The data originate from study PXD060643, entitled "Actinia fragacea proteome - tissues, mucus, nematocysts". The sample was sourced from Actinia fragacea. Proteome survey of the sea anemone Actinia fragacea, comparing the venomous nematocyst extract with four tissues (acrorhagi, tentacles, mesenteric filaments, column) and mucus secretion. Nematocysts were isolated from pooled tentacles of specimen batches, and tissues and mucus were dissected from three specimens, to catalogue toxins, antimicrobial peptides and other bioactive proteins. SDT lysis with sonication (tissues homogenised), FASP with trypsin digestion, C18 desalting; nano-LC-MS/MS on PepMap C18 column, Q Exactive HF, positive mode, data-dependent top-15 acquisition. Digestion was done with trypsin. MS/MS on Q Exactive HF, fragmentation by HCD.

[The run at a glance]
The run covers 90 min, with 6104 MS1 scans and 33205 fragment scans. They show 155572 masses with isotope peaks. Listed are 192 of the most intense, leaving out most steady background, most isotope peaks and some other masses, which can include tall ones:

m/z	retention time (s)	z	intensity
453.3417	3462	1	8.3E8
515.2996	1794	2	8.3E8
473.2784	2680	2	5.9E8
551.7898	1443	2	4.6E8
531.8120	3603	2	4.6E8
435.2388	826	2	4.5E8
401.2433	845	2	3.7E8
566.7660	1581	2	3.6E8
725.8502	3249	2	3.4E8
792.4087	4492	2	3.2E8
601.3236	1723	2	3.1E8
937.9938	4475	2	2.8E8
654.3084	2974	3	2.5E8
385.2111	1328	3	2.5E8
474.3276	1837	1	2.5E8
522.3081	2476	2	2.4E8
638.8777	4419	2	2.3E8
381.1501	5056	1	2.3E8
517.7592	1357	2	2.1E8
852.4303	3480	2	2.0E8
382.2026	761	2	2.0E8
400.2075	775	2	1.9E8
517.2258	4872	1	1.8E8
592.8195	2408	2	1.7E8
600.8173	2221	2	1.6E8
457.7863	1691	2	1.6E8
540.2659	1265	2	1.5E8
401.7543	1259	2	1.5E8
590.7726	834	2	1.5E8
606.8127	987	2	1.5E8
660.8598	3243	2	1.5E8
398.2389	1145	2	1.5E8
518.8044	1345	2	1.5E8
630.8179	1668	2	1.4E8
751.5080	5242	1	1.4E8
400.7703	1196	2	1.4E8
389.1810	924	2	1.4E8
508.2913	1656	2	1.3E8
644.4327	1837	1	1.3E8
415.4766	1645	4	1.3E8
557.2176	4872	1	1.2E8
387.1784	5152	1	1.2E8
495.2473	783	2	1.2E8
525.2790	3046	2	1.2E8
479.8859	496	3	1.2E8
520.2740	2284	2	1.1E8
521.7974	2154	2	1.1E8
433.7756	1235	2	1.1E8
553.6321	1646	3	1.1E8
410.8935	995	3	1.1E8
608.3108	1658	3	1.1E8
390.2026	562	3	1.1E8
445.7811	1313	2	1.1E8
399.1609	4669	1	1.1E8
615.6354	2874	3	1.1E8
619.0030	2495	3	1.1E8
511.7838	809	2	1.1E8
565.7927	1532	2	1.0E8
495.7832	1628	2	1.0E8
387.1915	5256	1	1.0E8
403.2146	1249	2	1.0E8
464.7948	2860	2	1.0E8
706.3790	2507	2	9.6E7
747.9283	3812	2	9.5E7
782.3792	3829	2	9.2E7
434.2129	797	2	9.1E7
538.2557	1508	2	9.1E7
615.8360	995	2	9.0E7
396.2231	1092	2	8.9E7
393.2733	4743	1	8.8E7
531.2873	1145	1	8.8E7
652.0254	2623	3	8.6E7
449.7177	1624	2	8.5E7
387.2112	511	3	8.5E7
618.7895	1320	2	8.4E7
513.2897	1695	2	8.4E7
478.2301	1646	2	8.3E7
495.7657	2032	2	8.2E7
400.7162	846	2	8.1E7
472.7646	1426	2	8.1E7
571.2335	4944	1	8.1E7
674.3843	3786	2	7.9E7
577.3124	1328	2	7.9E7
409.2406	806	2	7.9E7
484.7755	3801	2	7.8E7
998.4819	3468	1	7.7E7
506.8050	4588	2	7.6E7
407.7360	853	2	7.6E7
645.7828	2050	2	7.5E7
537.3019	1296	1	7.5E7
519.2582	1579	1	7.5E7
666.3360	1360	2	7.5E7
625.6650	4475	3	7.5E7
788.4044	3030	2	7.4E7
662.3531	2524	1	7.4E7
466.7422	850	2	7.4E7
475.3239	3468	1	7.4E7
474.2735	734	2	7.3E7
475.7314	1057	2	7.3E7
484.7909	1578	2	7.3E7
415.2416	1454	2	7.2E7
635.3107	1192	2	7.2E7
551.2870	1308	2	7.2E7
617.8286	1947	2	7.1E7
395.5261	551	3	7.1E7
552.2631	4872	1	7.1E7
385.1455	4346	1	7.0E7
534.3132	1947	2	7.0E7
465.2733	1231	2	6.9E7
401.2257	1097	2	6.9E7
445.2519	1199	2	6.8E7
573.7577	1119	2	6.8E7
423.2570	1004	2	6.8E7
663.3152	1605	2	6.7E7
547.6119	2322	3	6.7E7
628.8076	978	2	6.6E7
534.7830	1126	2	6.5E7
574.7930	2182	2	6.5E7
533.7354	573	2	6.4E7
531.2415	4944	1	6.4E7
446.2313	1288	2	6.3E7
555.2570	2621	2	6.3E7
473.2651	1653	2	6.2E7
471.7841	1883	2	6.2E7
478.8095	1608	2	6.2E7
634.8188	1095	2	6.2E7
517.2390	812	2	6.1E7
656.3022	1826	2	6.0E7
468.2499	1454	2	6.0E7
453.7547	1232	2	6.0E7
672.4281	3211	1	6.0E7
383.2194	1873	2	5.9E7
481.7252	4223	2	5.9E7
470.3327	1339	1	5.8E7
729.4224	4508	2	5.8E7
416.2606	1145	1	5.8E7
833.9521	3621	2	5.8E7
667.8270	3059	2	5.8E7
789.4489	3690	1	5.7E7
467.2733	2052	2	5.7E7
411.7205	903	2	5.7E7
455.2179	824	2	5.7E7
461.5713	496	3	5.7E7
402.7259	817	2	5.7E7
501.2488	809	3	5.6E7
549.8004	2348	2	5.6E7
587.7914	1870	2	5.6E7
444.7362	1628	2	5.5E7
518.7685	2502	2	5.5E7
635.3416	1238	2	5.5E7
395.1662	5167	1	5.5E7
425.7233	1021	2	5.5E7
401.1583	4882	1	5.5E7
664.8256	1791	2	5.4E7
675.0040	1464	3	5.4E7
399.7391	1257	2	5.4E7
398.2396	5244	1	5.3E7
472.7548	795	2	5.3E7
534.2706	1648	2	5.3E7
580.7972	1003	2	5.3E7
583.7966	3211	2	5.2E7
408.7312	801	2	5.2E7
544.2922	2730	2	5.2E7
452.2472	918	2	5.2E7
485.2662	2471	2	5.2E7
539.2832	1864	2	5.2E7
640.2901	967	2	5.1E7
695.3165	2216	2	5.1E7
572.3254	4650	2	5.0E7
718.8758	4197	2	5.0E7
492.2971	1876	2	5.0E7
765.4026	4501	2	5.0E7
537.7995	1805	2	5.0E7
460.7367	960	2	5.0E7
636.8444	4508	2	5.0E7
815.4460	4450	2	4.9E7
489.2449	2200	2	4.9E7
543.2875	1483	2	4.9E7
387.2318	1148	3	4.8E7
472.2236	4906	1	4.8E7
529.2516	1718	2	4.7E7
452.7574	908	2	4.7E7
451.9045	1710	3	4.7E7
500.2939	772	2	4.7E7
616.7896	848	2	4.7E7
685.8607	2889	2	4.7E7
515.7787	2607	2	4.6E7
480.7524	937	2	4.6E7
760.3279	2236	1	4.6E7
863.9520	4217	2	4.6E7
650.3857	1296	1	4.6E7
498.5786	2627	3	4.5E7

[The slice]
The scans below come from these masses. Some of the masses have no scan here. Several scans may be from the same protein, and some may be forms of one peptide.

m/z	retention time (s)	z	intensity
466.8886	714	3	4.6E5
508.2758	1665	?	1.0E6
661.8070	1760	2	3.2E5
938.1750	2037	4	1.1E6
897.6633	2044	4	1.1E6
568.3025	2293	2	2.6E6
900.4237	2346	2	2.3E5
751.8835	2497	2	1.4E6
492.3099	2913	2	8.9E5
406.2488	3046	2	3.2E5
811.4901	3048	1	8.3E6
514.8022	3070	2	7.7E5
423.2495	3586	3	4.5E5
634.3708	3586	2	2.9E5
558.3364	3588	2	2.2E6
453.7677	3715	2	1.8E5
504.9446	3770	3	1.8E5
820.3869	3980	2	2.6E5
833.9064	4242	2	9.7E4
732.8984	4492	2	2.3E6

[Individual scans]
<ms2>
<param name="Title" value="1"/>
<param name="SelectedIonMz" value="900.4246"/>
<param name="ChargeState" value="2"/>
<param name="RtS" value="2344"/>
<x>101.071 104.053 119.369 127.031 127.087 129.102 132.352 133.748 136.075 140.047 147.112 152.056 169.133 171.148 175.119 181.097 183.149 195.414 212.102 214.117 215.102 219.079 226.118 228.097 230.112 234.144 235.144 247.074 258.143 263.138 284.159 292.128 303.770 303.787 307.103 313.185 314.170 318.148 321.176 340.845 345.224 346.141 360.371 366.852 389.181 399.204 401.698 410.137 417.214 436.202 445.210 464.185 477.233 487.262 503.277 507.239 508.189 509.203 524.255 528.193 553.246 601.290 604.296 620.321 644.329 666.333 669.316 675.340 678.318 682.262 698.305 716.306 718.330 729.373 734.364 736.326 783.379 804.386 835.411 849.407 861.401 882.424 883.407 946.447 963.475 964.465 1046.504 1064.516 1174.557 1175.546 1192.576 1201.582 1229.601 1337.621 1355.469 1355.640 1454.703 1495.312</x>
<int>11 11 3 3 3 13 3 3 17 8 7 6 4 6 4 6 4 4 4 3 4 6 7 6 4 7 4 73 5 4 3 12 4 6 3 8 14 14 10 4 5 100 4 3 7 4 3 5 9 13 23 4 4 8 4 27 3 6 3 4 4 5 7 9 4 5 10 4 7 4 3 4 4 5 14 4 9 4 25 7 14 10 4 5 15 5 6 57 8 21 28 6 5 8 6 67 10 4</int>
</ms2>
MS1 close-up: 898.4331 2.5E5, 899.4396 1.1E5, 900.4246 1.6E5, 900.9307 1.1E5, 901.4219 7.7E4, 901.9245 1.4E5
Leading candidate: MDVVYQTQTNIADSSK (confidence 0.99)
From: Flotillin-2a-like (LOC116288931, A0A6P8H8U5, Actinia tenebrosa)
Peak identities: 101.07 = Imm-Q; 104.05 = Imm-M; 129.10 = y(1)-H2O; 136.08 = Imm-Y; 147.11 = y(1); 212.10 = int. QT-H2O; 215.10 = int. DV; 219.08 = a(2); 230.11 = int. QT; 234.14 = y(2); 235.14 = int. VY-CO; 247.07 = b(2); 263.14 = int. VY; 292.13 = int. YQ; 314.17 = int. DVV; 318.15 = a(3); 321.18 = y(3); 346.14 = b(3); 417.21 = a(4); 436.20 = y(4); 445.21 = b(4); 477.23 = int. DVVY; 507.24 = y(5); 620.32 = y(6); 669.32 = y(12)-H2O^2+; 678.32 = y(12)^2+; 734.36 = y(7); 736.33 = b(6); 835.41 = y(8); 946.45 = y(9)-NH3; 963.48 = y(9); 1046.50 = y(10)-H2O; 1064.52 = y(10); 1174.56 = y(11)-H2O; 1175.55 = y(11)-NH3; 1192.58 = y(11); 1337.62 = y(12)-H2O; 1355.64 = y(12); 1454.70 = y(13)

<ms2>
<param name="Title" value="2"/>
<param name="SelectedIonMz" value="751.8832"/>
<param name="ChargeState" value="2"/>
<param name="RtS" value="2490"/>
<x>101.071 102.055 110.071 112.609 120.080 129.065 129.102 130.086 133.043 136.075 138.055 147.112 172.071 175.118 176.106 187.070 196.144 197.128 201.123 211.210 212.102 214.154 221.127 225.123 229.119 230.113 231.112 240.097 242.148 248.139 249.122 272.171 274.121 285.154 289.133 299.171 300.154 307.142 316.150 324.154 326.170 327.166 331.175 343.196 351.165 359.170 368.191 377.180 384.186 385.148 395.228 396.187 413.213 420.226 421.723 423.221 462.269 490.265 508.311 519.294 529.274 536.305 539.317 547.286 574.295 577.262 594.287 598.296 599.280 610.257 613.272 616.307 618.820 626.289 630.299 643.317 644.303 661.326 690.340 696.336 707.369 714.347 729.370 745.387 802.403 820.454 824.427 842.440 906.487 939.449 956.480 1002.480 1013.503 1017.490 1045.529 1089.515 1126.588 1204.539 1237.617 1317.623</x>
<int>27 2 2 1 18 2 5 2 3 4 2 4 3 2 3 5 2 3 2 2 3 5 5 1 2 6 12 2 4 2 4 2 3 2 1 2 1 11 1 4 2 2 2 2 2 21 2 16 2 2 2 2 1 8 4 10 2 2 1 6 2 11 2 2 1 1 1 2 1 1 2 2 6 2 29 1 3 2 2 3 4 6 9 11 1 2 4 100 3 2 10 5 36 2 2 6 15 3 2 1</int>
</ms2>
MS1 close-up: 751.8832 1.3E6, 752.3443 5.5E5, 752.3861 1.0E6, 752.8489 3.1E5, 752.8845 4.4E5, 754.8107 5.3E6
Leading candidate: unidentified

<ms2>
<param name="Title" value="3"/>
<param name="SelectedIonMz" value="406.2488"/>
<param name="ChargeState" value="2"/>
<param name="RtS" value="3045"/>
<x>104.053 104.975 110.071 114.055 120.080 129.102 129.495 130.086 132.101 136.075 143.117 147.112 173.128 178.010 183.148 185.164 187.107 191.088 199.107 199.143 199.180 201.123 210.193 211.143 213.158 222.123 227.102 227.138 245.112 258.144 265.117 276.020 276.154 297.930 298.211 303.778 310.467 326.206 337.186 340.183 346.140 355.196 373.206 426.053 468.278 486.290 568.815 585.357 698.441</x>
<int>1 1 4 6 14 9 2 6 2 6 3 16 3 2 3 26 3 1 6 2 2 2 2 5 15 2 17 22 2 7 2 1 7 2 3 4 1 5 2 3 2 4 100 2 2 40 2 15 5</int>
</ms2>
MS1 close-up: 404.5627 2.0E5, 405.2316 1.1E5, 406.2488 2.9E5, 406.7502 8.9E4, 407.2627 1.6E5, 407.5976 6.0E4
Leading candidate: [+42.0106]-ALVIPEK (confidence 0.99)
From: Small ribosomal subunit protein uS13 (LOC116300701, A0A6P8IFF3, Actinia tenebrosa)
Peak identities: 114.06 = b(1); 129.10 = y(1)-H2O; 130.09 = y(1)-NH3; 147.11 = y(1); 183.15 = int. IP-CO; 185.16 = int. LV-CO; 199.11 = int. PE-CO; 199.14 = a(2); 211.14 = int. IP; 213.16 = int. LV; 227.10 = int. PE; 227.14 = b(2); 258.14 = y(2)-H2O; 276.15 = y(2); 298.21 = a(3); 326.21 = b(3); 340.18 = int. IPE; 355.20 = y(3)-H2O; 373.21 = y(3); 468.28 = y(4)-H2O; 486.29 = y(4); 585.36 = y(5); 698.44 = y(6)

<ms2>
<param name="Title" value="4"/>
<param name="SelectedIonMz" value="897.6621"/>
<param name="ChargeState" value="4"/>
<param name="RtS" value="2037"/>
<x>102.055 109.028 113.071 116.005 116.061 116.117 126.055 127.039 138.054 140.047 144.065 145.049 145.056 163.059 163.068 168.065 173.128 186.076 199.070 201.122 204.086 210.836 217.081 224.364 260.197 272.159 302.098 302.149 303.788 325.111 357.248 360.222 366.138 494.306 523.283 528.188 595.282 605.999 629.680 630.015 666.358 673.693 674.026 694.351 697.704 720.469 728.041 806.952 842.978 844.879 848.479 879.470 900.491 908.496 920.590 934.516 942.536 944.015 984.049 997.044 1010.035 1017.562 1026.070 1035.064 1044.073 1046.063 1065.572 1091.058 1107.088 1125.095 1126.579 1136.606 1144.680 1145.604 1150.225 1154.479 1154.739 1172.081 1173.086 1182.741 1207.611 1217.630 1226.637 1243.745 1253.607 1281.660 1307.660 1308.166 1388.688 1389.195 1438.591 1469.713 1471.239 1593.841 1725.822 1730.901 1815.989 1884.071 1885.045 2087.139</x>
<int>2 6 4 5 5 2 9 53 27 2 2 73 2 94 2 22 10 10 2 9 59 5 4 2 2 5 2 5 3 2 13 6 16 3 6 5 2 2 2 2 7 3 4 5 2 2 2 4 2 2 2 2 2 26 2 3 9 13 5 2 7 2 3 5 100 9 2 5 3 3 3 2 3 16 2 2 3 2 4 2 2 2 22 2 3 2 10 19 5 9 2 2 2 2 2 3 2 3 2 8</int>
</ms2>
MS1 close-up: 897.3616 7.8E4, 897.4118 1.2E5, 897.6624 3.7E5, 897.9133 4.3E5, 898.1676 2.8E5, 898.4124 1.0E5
Leading candidate: SIAPGTNVSHSIILHPLK with an N-glycan of about 1703 Da, composition not settled, taking the precursor as the M+1 isotope peak (confidence 0.90)
From: Translocon-associated protein subunit beta (LOC116306644, A0A6P8IZF9, Actinia tenebrosa)
Peak identities: 138.05 = HexNAc fragment; 144.07 = HexNAc fragment; 168.07 = HexNAc-2H2O; 173.13 = a(2); 186.08 = HexNAc-H2O; 201.12 = b(2); 204.09 = HexNAc; 260.20 = y(2); 272.16 = b(3); 357.25 = y(3); 366.14 = HexHexNAc; 494.31 = y(4); 528.19 = Hex2HexNAc; 720.47 = y(6); 806.95 = y(15)^2+; 920.59 = y(8); 942.54 = Y0^2+; 1044.07 = Y1^2+; 1144.68 = y(10); 1145.60 = Y2^2+; 1226.64 = Y3^2+; 1243.75 = y(11); 1307.66 = Y4^2+; 1308.17 = Y4^2+ M+1; 1388.69 = Y5^2+; 1389.20 = Y5^2+ M+1; 1884.07 = Y0; 2087.14 = Y1

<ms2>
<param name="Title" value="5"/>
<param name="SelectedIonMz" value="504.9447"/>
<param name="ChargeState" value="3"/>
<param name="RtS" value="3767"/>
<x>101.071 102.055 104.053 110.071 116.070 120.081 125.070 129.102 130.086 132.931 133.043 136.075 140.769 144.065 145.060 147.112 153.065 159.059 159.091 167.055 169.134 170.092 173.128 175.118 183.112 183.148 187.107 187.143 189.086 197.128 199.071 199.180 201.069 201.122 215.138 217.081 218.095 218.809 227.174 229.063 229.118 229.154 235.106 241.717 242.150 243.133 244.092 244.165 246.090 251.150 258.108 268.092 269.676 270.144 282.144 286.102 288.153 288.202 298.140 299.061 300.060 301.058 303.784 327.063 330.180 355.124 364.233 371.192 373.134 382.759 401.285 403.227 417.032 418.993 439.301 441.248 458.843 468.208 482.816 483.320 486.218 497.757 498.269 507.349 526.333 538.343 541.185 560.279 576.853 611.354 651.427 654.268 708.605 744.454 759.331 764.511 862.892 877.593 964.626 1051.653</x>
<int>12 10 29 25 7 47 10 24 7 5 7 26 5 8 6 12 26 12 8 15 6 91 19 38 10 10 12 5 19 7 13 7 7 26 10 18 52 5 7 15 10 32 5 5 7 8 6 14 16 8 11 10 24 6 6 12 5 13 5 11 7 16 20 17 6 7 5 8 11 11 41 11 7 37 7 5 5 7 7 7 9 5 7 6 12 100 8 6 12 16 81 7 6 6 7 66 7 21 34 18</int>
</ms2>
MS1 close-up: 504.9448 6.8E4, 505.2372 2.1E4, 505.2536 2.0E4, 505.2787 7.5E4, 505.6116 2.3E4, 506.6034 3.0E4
Leading candidate: NMDTSSLLIHLIR (confidence 0.99)
From: Leucine-rich PPR motif-containing protein, mitochondrial-like (LOC116300072, A0A6P8IET1, Actinia tenebrosa)
Peak identities: 104.05 = Imm-M; 110.07 = Imm-H; 175.12 = y(1); 218.10 = a(2); 229.06 = b(2)-NH3; 246.09 = b(2); 269.68 = y(4)^2+; 270.14 = int. SSL-H2O; 288.15 = int. SSL; 288.20 = y(2); 364.23 = int. LIH; 382.76 = y(6)^2+; 401.29 = y(3); 439.30 = y(7)^2+; 482.82 = y(8)^2+; 483.32 = y(8)^2+ M+1; 526.33 = y(9)^2+; 538.34 = y(4); 576.85 = y(10)^2+; 651.43 = y(5); 764.51 = y(6); 877.59 = y(7); 964.63 = y(8); 1051.65 = y(9)

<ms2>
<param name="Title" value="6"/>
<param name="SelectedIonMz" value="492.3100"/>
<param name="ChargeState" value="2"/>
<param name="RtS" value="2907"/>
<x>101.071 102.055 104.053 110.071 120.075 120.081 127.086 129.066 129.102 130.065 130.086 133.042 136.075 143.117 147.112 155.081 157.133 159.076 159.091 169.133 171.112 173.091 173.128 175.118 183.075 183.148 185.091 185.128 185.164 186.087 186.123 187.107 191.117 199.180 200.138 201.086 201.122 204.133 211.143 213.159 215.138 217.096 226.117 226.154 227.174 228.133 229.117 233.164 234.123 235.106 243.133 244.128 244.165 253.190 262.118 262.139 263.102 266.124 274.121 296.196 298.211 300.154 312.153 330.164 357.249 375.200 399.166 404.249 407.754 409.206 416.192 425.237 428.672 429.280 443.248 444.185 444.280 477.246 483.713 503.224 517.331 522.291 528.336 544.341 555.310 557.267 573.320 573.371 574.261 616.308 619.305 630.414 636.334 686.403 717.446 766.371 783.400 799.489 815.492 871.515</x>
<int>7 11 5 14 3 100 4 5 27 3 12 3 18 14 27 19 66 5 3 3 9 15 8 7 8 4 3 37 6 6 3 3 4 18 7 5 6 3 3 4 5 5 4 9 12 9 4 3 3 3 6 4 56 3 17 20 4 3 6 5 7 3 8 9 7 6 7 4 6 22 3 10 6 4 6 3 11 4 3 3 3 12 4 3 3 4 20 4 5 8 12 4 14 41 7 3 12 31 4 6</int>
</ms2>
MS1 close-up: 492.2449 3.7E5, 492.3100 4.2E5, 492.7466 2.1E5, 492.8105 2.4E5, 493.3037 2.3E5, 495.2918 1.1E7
Leading candidate: ALILESLPK (confidence 0.99)
From: Flotillin-2a-like (LOC116288931, A0A6P8H8U5, Actinia tenebrosa)
Peak identities: 102.06 = Imm-E; 129.10 = y(1)-H2O; 130.09 = y(1)-NH3; 147.11 = y(1); 157.13 = a(2); 185.13 = b(2); 226.15 = y(2)-H2O; 244.17 = y(2); 298.21 = b(3); 312.15 = int. LES-H2O; 330.16 = int. LES; 357.25 = y(3); 443.25 = int. ILES; 444.28 = y(4); 555.31 = y(5)-H2O; 573.32 = y(5); 686.40 = y(6); 799.49 = y(7)

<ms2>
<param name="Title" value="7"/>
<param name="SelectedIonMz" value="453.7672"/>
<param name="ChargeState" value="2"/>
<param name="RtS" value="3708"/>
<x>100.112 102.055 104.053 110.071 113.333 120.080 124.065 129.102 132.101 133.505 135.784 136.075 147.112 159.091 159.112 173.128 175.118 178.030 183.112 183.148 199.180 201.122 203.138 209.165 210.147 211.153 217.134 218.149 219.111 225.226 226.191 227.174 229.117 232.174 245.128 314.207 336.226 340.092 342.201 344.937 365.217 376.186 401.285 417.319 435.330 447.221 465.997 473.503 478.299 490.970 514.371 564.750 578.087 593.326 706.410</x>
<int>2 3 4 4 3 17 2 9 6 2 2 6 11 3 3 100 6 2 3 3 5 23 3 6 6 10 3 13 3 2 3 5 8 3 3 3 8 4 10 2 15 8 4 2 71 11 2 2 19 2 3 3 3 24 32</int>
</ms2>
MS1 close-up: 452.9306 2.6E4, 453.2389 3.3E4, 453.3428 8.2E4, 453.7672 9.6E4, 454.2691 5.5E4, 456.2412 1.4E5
Leading candidate: SLIDIFAK (confidence 0.99)
From: Leucine-rich PPR motif-containing protein, mitochondrial-like (LOC116300072, A0A6P8IET1, Actinia tenebrosa)
Peak identities: 120.08 = Imm-F; 129.10 = y(1)-H2O; 147.11 = y(1); 173.13 = a(2); 183.11 = b(2)-H2O; 199.18 = int. LI-CO; 201.12 = b(2); 218.15 = y(2); 219.11 = int. FA; 227.17 = int. LI; 229.12 = int. ID; 314.21 = b(3); 342.20 = int. LID; 365.22 = y(3); 376.19 = int. DIF; 447.22 = int. DIFA; 478.30 = y(4); 593.33 = y(5); 706.41 = y(6)

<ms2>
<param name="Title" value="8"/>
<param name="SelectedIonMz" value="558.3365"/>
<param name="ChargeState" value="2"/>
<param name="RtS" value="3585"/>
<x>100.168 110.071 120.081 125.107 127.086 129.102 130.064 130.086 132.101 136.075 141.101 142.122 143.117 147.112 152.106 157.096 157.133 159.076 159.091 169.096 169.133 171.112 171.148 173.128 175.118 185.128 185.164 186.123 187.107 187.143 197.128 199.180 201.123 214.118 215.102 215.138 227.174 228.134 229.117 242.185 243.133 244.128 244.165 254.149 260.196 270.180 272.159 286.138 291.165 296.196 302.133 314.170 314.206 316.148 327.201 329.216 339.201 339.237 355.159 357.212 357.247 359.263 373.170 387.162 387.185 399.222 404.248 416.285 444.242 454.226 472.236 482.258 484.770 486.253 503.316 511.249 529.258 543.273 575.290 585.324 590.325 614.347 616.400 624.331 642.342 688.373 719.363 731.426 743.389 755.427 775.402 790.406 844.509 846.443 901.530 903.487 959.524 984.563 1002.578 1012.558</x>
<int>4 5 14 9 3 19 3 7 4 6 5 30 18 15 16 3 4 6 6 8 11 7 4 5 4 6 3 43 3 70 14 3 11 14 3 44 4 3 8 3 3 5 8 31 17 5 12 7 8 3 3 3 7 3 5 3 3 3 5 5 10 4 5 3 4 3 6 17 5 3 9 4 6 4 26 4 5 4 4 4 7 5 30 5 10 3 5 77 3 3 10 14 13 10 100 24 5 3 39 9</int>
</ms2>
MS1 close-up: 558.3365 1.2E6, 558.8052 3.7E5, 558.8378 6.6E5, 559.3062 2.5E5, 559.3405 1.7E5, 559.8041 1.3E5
Leading candidate: LTGIDLSGVLK (confidence 0.99)
From: Flotillin-2a-like (LOC116288931, A0A6P8H8U5, Actinia tenebrosa)
Peak identities: 129.10 = y(1)-H2O; 130.09 = y(1)-NH3; 143.12 = int. GI-CO; 147.11 = y(1); 157.10 = int. GV; 159.08 = int. TG; 171.11 = int. GI; 173.13 = int. LS-CO; 187.14 = a(2); 197.13 = b(2)-H2O; 201.12 = int. LS; 215.14 = b(2); 229.12 = int. ID; 242.19 = y(2)-H2O; 244.13 = int. SGV; 244.17 = a(3); 254.15 = b(3)-H2O; 260.20 = y(2); 270.18 = int. GVL; 272.16 = b(3); 286.14 = int. GID; 316.15 = int. DLS; 357.21 = y(7)-H2O^2+; 359.26 = y(3); 373.17 = int. DLSG; 387.19 = int. TGID; 399.22 = int. GIDL; 416.29 = y(4); 482.26 = b(5)-H2O; 503.32 = y(5); 616.40 = y(6); 731.43 = y(7); 844.51 = y(8); 901.53 = y(9); 984.56 = y(10)-H2O; 1002.58 = y(10)

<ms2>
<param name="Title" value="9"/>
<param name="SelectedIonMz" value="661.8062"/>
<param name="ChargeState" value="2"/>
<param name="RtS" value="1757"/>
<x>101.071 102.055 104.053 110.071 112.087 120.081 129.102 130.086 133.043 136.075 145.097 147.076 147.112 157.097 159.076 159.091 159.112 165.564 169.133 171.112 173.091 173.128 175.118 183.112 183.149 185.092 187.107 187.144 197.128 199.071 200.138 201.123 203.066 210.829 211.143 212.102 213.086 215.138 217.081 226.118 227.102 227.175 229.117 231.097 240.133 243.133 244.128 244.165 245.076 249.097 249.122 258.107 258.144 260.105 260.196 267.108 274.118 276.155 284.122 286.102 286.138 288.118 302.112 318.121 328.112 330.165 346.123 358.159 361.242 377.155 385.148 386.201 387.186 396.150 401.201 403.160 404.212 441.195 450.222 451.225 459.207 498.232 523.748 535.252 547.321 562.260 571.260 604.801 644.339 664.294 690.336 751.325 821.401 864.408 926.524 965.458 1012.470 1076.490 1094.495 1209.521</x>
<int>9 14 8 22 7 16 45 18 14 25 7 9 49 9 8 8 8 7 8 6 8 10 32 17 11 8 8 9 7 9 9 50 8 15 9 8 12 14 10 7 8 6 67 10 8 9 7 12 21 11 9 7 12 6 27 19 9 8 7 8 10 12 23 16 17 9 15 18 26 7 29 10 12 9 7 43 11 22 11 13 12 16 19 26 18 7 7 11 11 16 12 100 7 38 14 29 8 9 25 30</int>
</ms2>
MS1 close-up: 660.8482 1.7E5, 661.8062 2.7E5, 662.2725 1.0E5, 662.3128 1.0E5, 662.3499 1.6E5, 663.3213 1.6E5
Leading candidate: IDETISEMQEK (confidence 0.99)
From: Leucine-rich PPR motif-containing protein, mitochondrial-like (LOC116300072, A0A6P8IET1, Actinia tenebrosa)
Peak identities: 101.07 = Imm-Q; 102.06 = Imm-E; 104.05 = Imm-M; 129.10 = y(1)-H2O; 130.09 = y(1)-NH3; 147.11 = y(1); 201.12 = a(2); 229.12 = b(2); 258.14 = y(2)-H2O; 276.16 = y(2); 328.11 = int. DET-H2O; 330.17 = a(3); 346.12 = int. DET; 358.16 = b(3); 386.20 = y(3)-H2O; 387.19 = y(3)-NH3; 404.21 = y(3); 441.20 = b(4)-H2O; 459.21 = b(4); 535.25 = y(4); 664.29 = y(5); 751.33 = y(6); 864.41 = y(7); 965.46 = y(8); 1076.49 = y(9)-H2O; 1094.50 = y(9); 1209.52 = y(10)

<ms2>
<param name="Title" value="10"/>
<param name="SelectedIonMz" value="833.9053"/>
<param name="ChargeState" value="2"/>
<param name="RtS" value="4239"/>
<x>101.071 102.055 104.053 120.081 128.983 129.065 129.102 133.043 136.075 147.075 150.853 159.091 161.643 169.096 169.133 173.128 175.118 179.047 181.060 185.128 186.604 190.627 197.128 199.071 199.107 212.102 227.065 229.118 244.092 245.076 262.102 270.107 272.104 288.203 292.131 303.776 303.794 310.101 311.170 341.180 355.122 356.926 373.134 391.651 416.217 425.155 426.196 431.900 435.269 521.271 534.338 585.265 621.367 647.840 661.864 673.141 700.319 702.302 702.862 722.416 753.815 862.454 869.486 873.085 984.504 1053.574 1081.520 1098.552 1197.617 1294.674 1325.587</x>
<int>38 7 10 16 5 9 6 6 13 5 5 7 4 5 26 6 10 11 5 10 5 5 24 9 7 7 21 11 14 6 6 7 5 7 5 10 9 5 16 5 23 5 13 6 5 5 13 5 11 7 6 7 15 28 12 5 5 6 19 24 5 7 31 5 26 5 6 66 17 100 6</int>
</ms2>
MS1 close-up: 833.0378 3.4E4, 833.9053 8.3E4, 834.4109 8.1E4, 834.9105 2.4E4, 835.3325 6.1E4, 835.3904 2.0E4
Leading candidate: EDQPVNDFTSVFLR (confidence 0.99)
From: Probable S-adenosylmethionine-dependent methyltransferase At5g37990 (LOC116308440, A0A6P8JE39, Actinia tenebrosa)
Peak identities: 101.07 = Imm-Q; 102.06 = a(1); 120.08 = Imm-F; 169.13 = int. PV-CO; 175.12 = y(1); 197.13 = int. PV; 227.07 = b(2)-H2O; 244.09 = int. DQ; 245.08 = b(2); 288.20 = y(2); 311.17 = int. PVN; 355.12 = b(3)-H2O; 373.13 = b(3); 426.20 = int. PVND; 435.27 = y(3); 534.34 = y(4); 621.37 = y(5); 647.84 = y(11)^2+; 702.86 = y(12)-H2O^2+; 722.42 = y(6); 869.49 = y(7); 984.50 = y(8); 1081.52 = y(9)-NH3; 1098.55 = y(9); 1197.62 = y(10); 1294.67 = y(11)

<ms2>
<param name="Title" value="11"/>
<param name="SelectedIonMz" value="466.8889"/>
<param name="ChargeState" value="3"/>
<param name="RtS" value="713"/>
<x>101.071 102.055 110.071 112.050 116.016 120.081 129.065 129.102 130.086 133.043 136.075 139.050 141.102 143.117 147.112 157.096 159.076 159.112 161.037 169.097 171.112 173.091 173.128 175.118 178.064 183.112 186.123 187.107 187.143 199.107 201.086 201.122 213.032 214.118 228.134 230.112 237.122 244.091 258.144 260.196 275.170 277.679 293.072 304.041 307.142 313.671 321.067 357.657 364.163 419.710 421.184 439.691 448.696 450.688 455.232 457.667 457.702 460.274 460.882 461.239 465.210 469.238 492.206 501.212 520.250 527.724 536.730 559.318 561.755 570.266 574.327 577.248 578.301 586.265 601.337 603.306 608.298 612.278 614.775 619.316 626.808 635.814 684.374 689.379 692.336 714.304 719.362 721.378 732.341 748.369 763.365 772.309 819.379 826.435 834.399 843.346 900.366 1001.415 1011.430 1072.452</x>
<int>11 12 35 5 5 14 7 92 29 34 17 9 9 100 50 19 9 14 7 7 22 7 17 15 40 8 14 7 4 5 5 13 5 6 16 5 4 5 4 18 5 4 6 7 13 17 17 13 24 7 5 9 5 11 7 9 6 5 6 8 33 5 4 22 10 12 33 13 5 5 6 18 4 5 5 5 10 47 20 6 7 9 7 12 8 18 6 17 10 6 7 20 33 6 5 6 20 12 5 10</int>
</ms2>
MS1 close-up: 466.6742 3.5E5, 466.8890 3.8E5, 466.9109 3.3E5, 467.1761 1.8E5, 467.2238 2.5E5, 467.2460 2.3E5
Leading candidate: GIGVATGEHC[+57.0215]QNR (confidence 0.99)
From: Mitochondrial enolase superfamily member 1 (LOC116297186, A0A6P8HXY0, Actinia tenebrosa)
Peak identities: 101.07 = Imm-Q; 102.06 = Imm-E; 110.07 = Imm-H; 133.04 = Imm-C(cam); 143.12 = a(2); 171.11 = b(2); 175.12 = y(1); 228.13 = b(3); 230.11 = int. ATG; 357.66 = y(5)^2+; 450.69 = y(7)^2+; 460.88 = precursor-H2O^3+; 492.21 = y(8)-H2O^2+; 501.21 = y(8)^2+; 527.72 = y(9)-H2O^2+; 536.73 = y(9)^2+; 577.25 = y(4); 586.27 = y(10)^2+; 614.78 = y(11)^2+; 714.30 = y(5); 843.35 = y(6); 900.37 = y(7); 1001.42 = y(8); 1072.45 = y(9)

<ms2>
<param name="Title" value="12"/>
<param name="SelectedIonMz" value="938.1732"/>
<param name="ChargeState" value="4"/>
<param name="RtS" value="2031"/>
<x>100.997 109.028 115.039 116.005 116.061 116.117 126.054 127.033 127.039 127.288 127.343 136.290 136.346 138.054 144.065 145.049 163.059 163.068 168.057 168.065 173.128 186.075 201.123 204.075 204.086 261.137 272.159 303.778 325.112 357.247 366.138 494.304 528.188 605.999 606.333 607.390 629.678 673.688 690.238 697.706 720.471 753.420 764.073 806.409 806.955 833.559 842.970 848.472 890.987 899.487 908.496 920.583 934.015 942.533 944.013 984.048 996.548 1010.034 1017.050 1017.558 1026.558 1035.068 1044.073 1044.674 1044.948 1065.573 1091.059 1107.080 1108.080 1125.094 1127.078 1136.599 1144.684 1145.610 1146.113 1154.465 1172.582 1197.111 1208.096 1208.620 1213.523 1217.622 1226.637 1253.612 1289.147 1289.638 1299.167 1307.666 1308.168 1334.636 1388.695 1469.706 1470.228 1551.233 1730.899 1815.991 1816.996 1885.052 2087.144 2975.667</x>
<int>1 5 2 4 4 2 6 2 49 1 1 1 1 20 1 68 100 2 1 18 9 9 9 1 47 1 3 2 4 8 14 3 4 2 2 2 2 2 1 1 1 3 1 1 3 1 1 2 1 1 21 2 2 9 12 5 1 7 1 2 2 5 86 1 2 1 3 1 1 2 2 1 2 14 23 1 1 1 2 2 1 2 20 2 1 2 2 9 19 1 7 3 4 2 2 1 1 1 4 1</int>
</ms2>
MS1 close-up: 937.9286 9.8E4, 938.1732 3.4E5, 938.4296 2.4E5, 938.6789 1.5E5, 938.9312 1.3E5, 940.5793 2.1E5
Leading candidate: SIAPGTNVSHSIILHPLK carrying about 1865 Da of N-glycan of unsettled composition, taking the precursor as the M+1 isotope peak (confidence 0.90)
From: Translocon-associated protein subunit beta (LOC116306644, A0A6P8IZF9, Actinia tenebrosa)
Peak identities: 138.05 = HexNAc fragment; 144.07 = HexNAc fragment; 168.07 = HexNAc-2H2O; 173.13 = a(2); 186.08 = HexNAc-H2O; 201.12 = b(2); 204.09 = HexNAc; 272.16 = b(3); 357.25 = y(3); 366.14 = HexHexNAc; 494.30 = y(4); 528.19 = Hex2HexNAc; 607.39 = y(5); 720.47 = y(6); 764.07 = Y2^3+; 806.96 = y(15)^2+; 833.56 = y(7); 920.58 = y(8); 942.53 = Y0^2+; 1044.07 = Y1^2+; 1144.68 = y(10); 1145.61 = Y2^2+; 1146.11 = Y2^2+ M+1; 1226.64 = Y3^2+; 1307.67 = Y4^2+; 1308.17 = Y4^2+ M+1; 1388.70 = Y5^2+; 2087.14 = Y1

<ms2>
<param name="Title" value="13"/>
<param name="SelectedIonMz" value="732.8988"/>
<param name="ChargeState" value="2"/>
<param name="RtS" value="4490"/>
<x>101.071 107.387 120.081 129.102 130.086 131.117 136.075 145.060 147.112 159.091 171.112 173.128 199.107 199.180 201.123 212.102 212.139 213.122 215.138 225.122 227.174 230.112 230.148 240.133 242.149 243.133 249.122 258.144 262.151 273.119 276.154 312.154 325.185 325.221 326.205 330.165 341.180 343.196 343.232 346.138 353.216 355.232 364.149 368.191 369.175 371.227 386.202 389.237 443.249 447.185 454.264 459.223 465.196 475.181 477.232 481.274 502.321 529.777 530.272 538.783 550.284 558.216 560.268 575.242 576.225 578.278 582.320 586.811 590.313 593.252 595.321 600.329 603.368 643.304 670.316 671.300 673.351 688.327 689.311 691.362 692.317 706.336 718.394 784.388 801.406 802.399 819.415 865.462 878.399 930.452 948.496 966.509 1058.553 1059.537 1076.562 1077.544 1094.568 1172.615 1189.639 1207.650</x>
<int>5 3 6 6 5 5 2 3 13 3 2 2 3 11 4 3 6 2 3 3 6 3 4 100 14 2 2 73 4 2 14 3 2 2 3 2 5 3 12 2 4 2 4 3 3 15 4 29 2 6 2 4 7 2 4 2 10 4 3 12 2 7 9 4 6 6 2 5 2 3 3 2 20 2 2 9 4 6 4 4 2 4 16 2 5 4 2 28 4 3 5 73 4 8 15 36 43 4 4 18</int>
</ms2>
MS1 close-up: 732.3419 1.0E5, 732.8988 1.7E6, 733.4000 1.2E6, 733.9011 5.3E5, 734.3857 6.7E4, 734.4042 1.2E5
Leading candidate: GSLLQTFDTILEK (confidence 0.99)
From: Leucine-rich PPR motif-containing protein, mitochondrial-like (LOC116300072, A0A6P8IET1, Actinia tenebrosa)
Peak identities: 101.07 = Imm-Q; 120.08 = Imm-F; 129.10 = y(1)-H2O; 130.09 = y(1)-NH3; 145.06 = b(2); 147.11 = y(1); 173.13 = int. SL-CO; 199.18 = int. LL-CO; 201.12 = int. SL; 212.10 = int. QT-H2O; 215.14 = int. TI; 225.12 = int. LE-H2O; 227.17 = int. LL; 230.11 = int. QT; 230.15 = a(3); 240.13 = b(3)-H2O; 242.15 = int. LQ; 243.13 = int. LE; 249.12 = int. TF; 258.14 = b(3); 276.15 = y(2); 312.15 = int. DTI-H2O; 325.19 = int. LQT-H2O; 330.17 = int. DTI; 343.20 = int. LQT; 343.23 = a(4); 346.14 = int. TFD-H2O; 353.22 = b(4)-H2O; 355.23 = int. LLQ; 364.15 = int. TFD; 371.23 = b(4); 389.24 = y(3); 443.25 = int. DTIL; 465.20 = int. TFDT; 477.23 = int. FDTI; 481.27 = b(5)-H2O; 502.32 = y(4); 538.78 = y(9)-H2O^2+; 582.32 = b(6)-H2O; 595.32 = y(10)-H2O^2+; 600.33 = b(6); 603.37 = y(5); 718.39 = y(6); 865.46 = y(7); 948.50 = y(8)-H2O; 966.51 = y(8); 1058.55 = b(10)-H2O; 1059.54 = b(10)-NH3; 1076.56 = b(10); 1077.54 = y(9)-NH3; 1094.57 = y(9); 1172.62 = b(11)-NH3; 1189.64 = b(11); 1207.65 = y(10)

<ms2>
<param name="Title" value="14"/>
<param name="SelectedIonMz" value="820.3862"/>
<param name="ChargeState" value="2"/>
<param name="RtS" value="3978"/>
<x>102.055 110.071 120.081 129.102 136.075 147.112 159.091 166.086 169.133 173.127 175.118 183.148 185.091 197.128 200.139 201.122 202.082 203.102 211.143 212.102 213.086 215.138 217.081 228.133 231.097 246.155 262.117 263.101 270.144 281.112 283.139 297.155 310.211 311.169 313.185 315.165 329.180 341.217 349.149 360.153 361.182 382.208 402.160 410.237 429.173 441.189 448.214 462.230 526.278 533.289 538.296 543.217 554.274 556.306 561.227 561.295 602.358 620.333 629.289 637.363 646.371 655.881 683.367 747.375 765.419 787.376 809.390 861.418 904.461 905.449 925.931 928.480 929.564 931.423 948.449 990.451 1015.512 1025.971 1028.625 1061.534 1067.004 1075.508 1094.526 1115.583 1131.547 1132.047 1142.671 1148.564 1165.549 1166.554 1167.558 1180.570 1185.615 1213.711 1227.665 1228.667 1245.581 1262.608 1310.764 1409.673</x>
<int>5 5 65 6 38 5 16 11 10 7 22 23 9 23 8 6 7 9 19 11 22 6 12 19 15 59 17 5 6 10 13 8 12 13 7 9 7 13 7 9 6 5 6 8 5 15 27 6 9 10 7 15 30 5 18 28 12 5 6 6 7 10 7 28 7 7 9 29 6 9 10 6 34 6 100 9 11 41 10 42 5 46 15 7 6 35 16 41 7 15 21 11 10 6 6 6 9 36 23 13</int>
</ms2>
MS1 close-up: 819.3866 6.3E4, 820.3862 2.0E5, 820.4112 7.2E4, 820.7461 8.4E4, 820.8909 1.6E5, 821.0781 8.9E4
Leading candidate: ETFNSLSNWLSDAR (confidence 0.99)
From: small monomeric GTPase (LOC116294517, A0A6P8HZA6, Actinia tenebrosa)
Peak identities: 102.06 = a(1); 120.08 = Imm-F; 159.09 = Imm-W; 173.13 = int. SL-CO; 175.12 = y(1); 201.12 = int. SL; 202.08 = int. NS; 203.10 = a(2); 213.09 = b(2)-H2O; 231.10 = b(2); 246.16 = y(2); 262.12 = int. FN; 297.16 = int. NSL-H2O; 315.17 = int. NSL; 349.15 = int. FNS; 360.15 = b(3)-H2O; 361.18 = y(3); 448.21 = y(4); 462.23 = int. FNSL; 561.23 = b(5)-H2O; 561.30 = y(5); 747.38 = y(6); 861.42 = y(7); 931.42 = y(8)-NH3; 948.45 = y(8); 1061.53 = y(9); 1131.55 = y(10)-NH3; 1148.56 = y(10); 1245.58 = y(11)-NH3; 1262.61 = y(11); 1409.67 = y(12)

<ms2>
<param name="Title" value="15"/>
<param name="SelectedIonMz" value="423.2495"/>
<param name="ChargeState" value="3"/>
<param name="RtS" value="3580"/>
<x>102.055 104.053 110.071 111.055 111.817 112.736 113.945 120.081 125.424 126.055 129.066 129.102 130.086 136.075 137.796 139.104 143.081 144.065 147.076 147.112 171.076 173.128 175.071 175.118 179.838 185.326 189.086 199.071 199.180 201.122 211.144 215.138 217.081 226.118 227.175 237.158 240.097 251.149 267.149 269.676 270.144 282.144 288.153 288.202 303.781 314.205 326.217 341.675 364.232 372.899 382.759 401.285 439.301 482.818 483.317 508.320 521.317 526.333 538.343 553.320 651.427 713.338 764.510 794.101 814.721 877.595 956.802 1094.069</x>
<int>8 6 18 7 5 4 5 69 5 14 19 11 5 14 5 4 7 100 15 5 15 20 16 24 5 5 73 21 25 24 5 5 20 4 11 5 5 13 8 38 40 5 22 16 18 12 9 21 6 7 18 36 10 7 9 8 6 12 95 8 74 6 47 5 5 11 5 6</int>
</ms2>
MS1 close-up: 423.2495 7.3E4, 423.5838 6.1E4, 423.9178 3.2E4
Compared with scan 5, the neutral mass is about 245.09 Da lighter. Recurring here: scan 5's y(4)^2+, y(5), y(6), y(6)^2+, y(7), y(7)^2+, y(8)^2+ and y(9)^2+.
Leading candidate: DTSSLLIHLIR (confidence 0.99)
From: Leucine-rich PPR motif-containing protein, mitochondrial-like (LOC116300072, A0A6P8IET1, Actinia tenebrosa)
Peak identities: 110.07 = Imm-H; 147.08 = int. SS-CO; 173.13 = int. SL-CO; 175.07 = int. SS; 175.12 = y(1); 189.09 = a(2); 199.07 = b(2)-H2O; 199.18 = int. LL-CO; 201.12 = int. SL; 217.08 = b(2); 227.18 = int. LL; 251.15 = int. IH; 269.68 = y(4)^2+; 270.14 = int. SSL-H2O; 288.15 = int. SSL; 288.20 = y(2); 314.21 = int. SLL; 326.22 = y(5)^2+; 364.23 = int. LIH; 382.76 = y(6)^2+; 401.29 = y(3); 439.30 = y(7)^2+; 482.82 = y(8)^2+; 521.32 = y(4)-NH3; 526.33 = y(9)^2+; 538.34 = y(4); 651.43 = y(5); 764.51 = y(6); 877.60 = y(7)

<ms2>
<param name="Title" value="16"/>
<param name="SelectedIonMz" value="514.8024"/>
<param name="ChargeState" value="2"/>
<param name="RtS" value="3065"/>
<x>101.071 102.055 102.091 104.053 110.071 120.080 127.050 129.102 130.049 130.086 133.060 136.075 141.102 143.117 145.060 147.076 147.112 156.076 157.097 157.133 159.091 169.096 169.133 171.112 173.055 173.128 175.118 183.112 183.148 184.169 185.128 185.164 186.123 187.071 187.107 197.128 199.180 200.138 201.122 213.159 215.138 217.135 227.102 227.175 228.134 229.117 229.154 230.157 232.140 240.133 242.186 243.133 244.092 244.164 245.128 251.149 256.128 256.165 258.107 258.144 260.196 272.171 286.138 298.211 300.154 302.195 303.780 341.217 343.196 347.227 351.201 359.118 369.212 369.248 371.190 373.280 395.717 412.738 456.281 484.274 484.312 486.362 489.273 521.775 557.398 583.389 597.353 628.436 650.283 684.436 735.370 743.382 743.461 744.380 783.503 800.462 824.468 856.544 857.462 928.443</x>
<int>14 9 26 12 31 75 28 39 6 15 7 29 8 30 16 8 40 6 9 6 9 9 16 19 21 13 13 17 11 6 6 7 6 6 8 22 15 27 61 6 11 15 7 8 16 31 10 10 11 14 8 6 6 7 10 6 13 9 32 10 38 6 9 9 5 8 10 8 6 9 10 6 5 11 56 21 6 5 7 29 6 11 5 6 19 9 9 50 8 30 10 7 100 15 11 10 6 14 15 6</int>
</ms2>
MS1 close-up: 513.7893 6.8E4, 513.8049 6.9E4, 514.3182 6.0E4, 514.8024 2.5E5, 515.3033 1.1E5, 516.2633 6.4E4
Leading candidate: GDIDAALILK (confidence 0.99)
From: Leucine-rich PPR motif-containing protein, mitochondrial-like (LOC116300072, A0A6P8IET1, Actinia tenebrosa)
Peak identities: 129.10 = y(1)-H2O; 130.09 = y(1)-NH3; 145.06 = a(2); 147.11 = y(1); 173.06 = b(2); 242.19 = y(2)-H2O; 256.17 = int. AAL; 258.11 = int. DAA; 258.14 = a(3); 260.20 = y(2); 286.14 = b(3); 298.21 = int. ALI; 300.15 = int. IDA; 369.25 = int. AALI; 371.19 = int. IDAA; 373.28 = y(3); 486.36 = y(4); 557.40 = y(5); 628.44 = y(6); 743.46 = y(7); 856.54 = y(8)

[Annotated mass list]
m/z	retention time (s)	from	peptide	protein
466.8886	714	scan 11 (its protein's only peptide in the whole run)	GIGVATGEHC[+57.0215]QNR	Mitochondrial enolase superfamily member 1 (A0A6P8HXY0) (rests on one peptide)
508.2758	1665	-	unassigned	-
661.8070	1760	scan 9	IDETISEMQEK	Leucine-rich PPR motif-containing protein, mitochondrial-like (A0A6P8IET1)
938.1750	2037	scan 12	SIAPGTNVSHSIILHPLK carrying about 1865 Da of N-glycan of unsettled composition, taking the precursor as the M+1 isotope peak	Translocon-associated protein subunit beta (A0A6P8IZF9)
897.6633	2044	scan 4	SIAPGTNVSHSIILHPLK, glycosylated (about 1703 Da of glycan, composition uncertain), taking the precursor as the M+1 isotope peak	Translocon-associated protein subunit beta (A0A6P8IZF9)
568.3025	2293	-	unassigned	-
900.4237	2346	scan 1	MDVVYQTQTNIADSSK	Flotillin-2a-like (A0A6P8H8U5)
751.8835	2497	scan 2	unassigned	-
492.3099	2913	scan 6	ALILESLPK	Flotillin-2a-like (A0A6P8H8U5)
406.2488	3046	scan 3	[+42.0106]-ALVIPEK	Small ribosomal subunit protein uS13 (A0A6P8IFF3)
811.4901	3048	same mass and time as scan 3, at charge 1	[+42.0106]-ALVIPEK	Small ribosomal subunit protein uS13 (A0A6P8IFF3)
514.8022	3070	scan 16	GDIDAALILK	Leucine-rich PPR motif-containing protein, mitochondrial-like (A0A6P8IET1)
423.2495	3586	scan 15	DTSSLLIHLIR	Leucine-rich PPR motif-containing protein, mitochondrial-like (A0A6P8IET1)
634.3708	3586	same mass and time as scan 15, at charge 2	DTSSLLIHLIR	Leucine-rich PPR motif-containing protein, mitochondrial-like (A0A6P8IET1)
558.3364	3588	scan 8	LTGIDLSGVLK	Flotillin-2a-like (A0A6P8H8U5)
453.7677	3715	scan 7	SLIDIFAK	Leucine-rich PPR motif-containing protein, mitochondrial-like (A0A6P8IET1)
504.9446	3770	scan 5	NMDTSSLLIHLIR	Leucine-rich PPR motif-containing protein, mitochondrial-like (A0A6P8IET1)
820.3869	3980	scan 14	ETFNSLSNWLSDAR	small monomeric GTPase (A0A6P8HZA6)
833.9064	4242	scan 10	EDQPVNDFTSVFLR	Probable S-adenosylmethionine-dependent methyltransferase At5g37990 (A0A6P8JE39)
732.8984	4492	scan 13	GSLLQTFDTILEK	Leucine-rich PPR motif-containing protein, mitochondrial-like (A0A6P8IET1)

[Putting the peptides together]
- Scans 1, 6 and 8: 3 peptides of Flotillin-2a-like (LOC116288931, A0A6P8H8U5, Actinia tenebrosa). These scans cover residues 202-217, 358-366 and 409-419 of its 427 residues.
- Scans 5, 7, 9, 13, 15 and 16: 6 peptides of Leucine-rich PPR motif-containing protein, mitochondrial-like (LOC116300072, A0A6P8IET1, Actinia tenebrosa). These scans cover residues 113-125, 297-307, 318-325, 360-369 and 982-994 of its 1095 residues.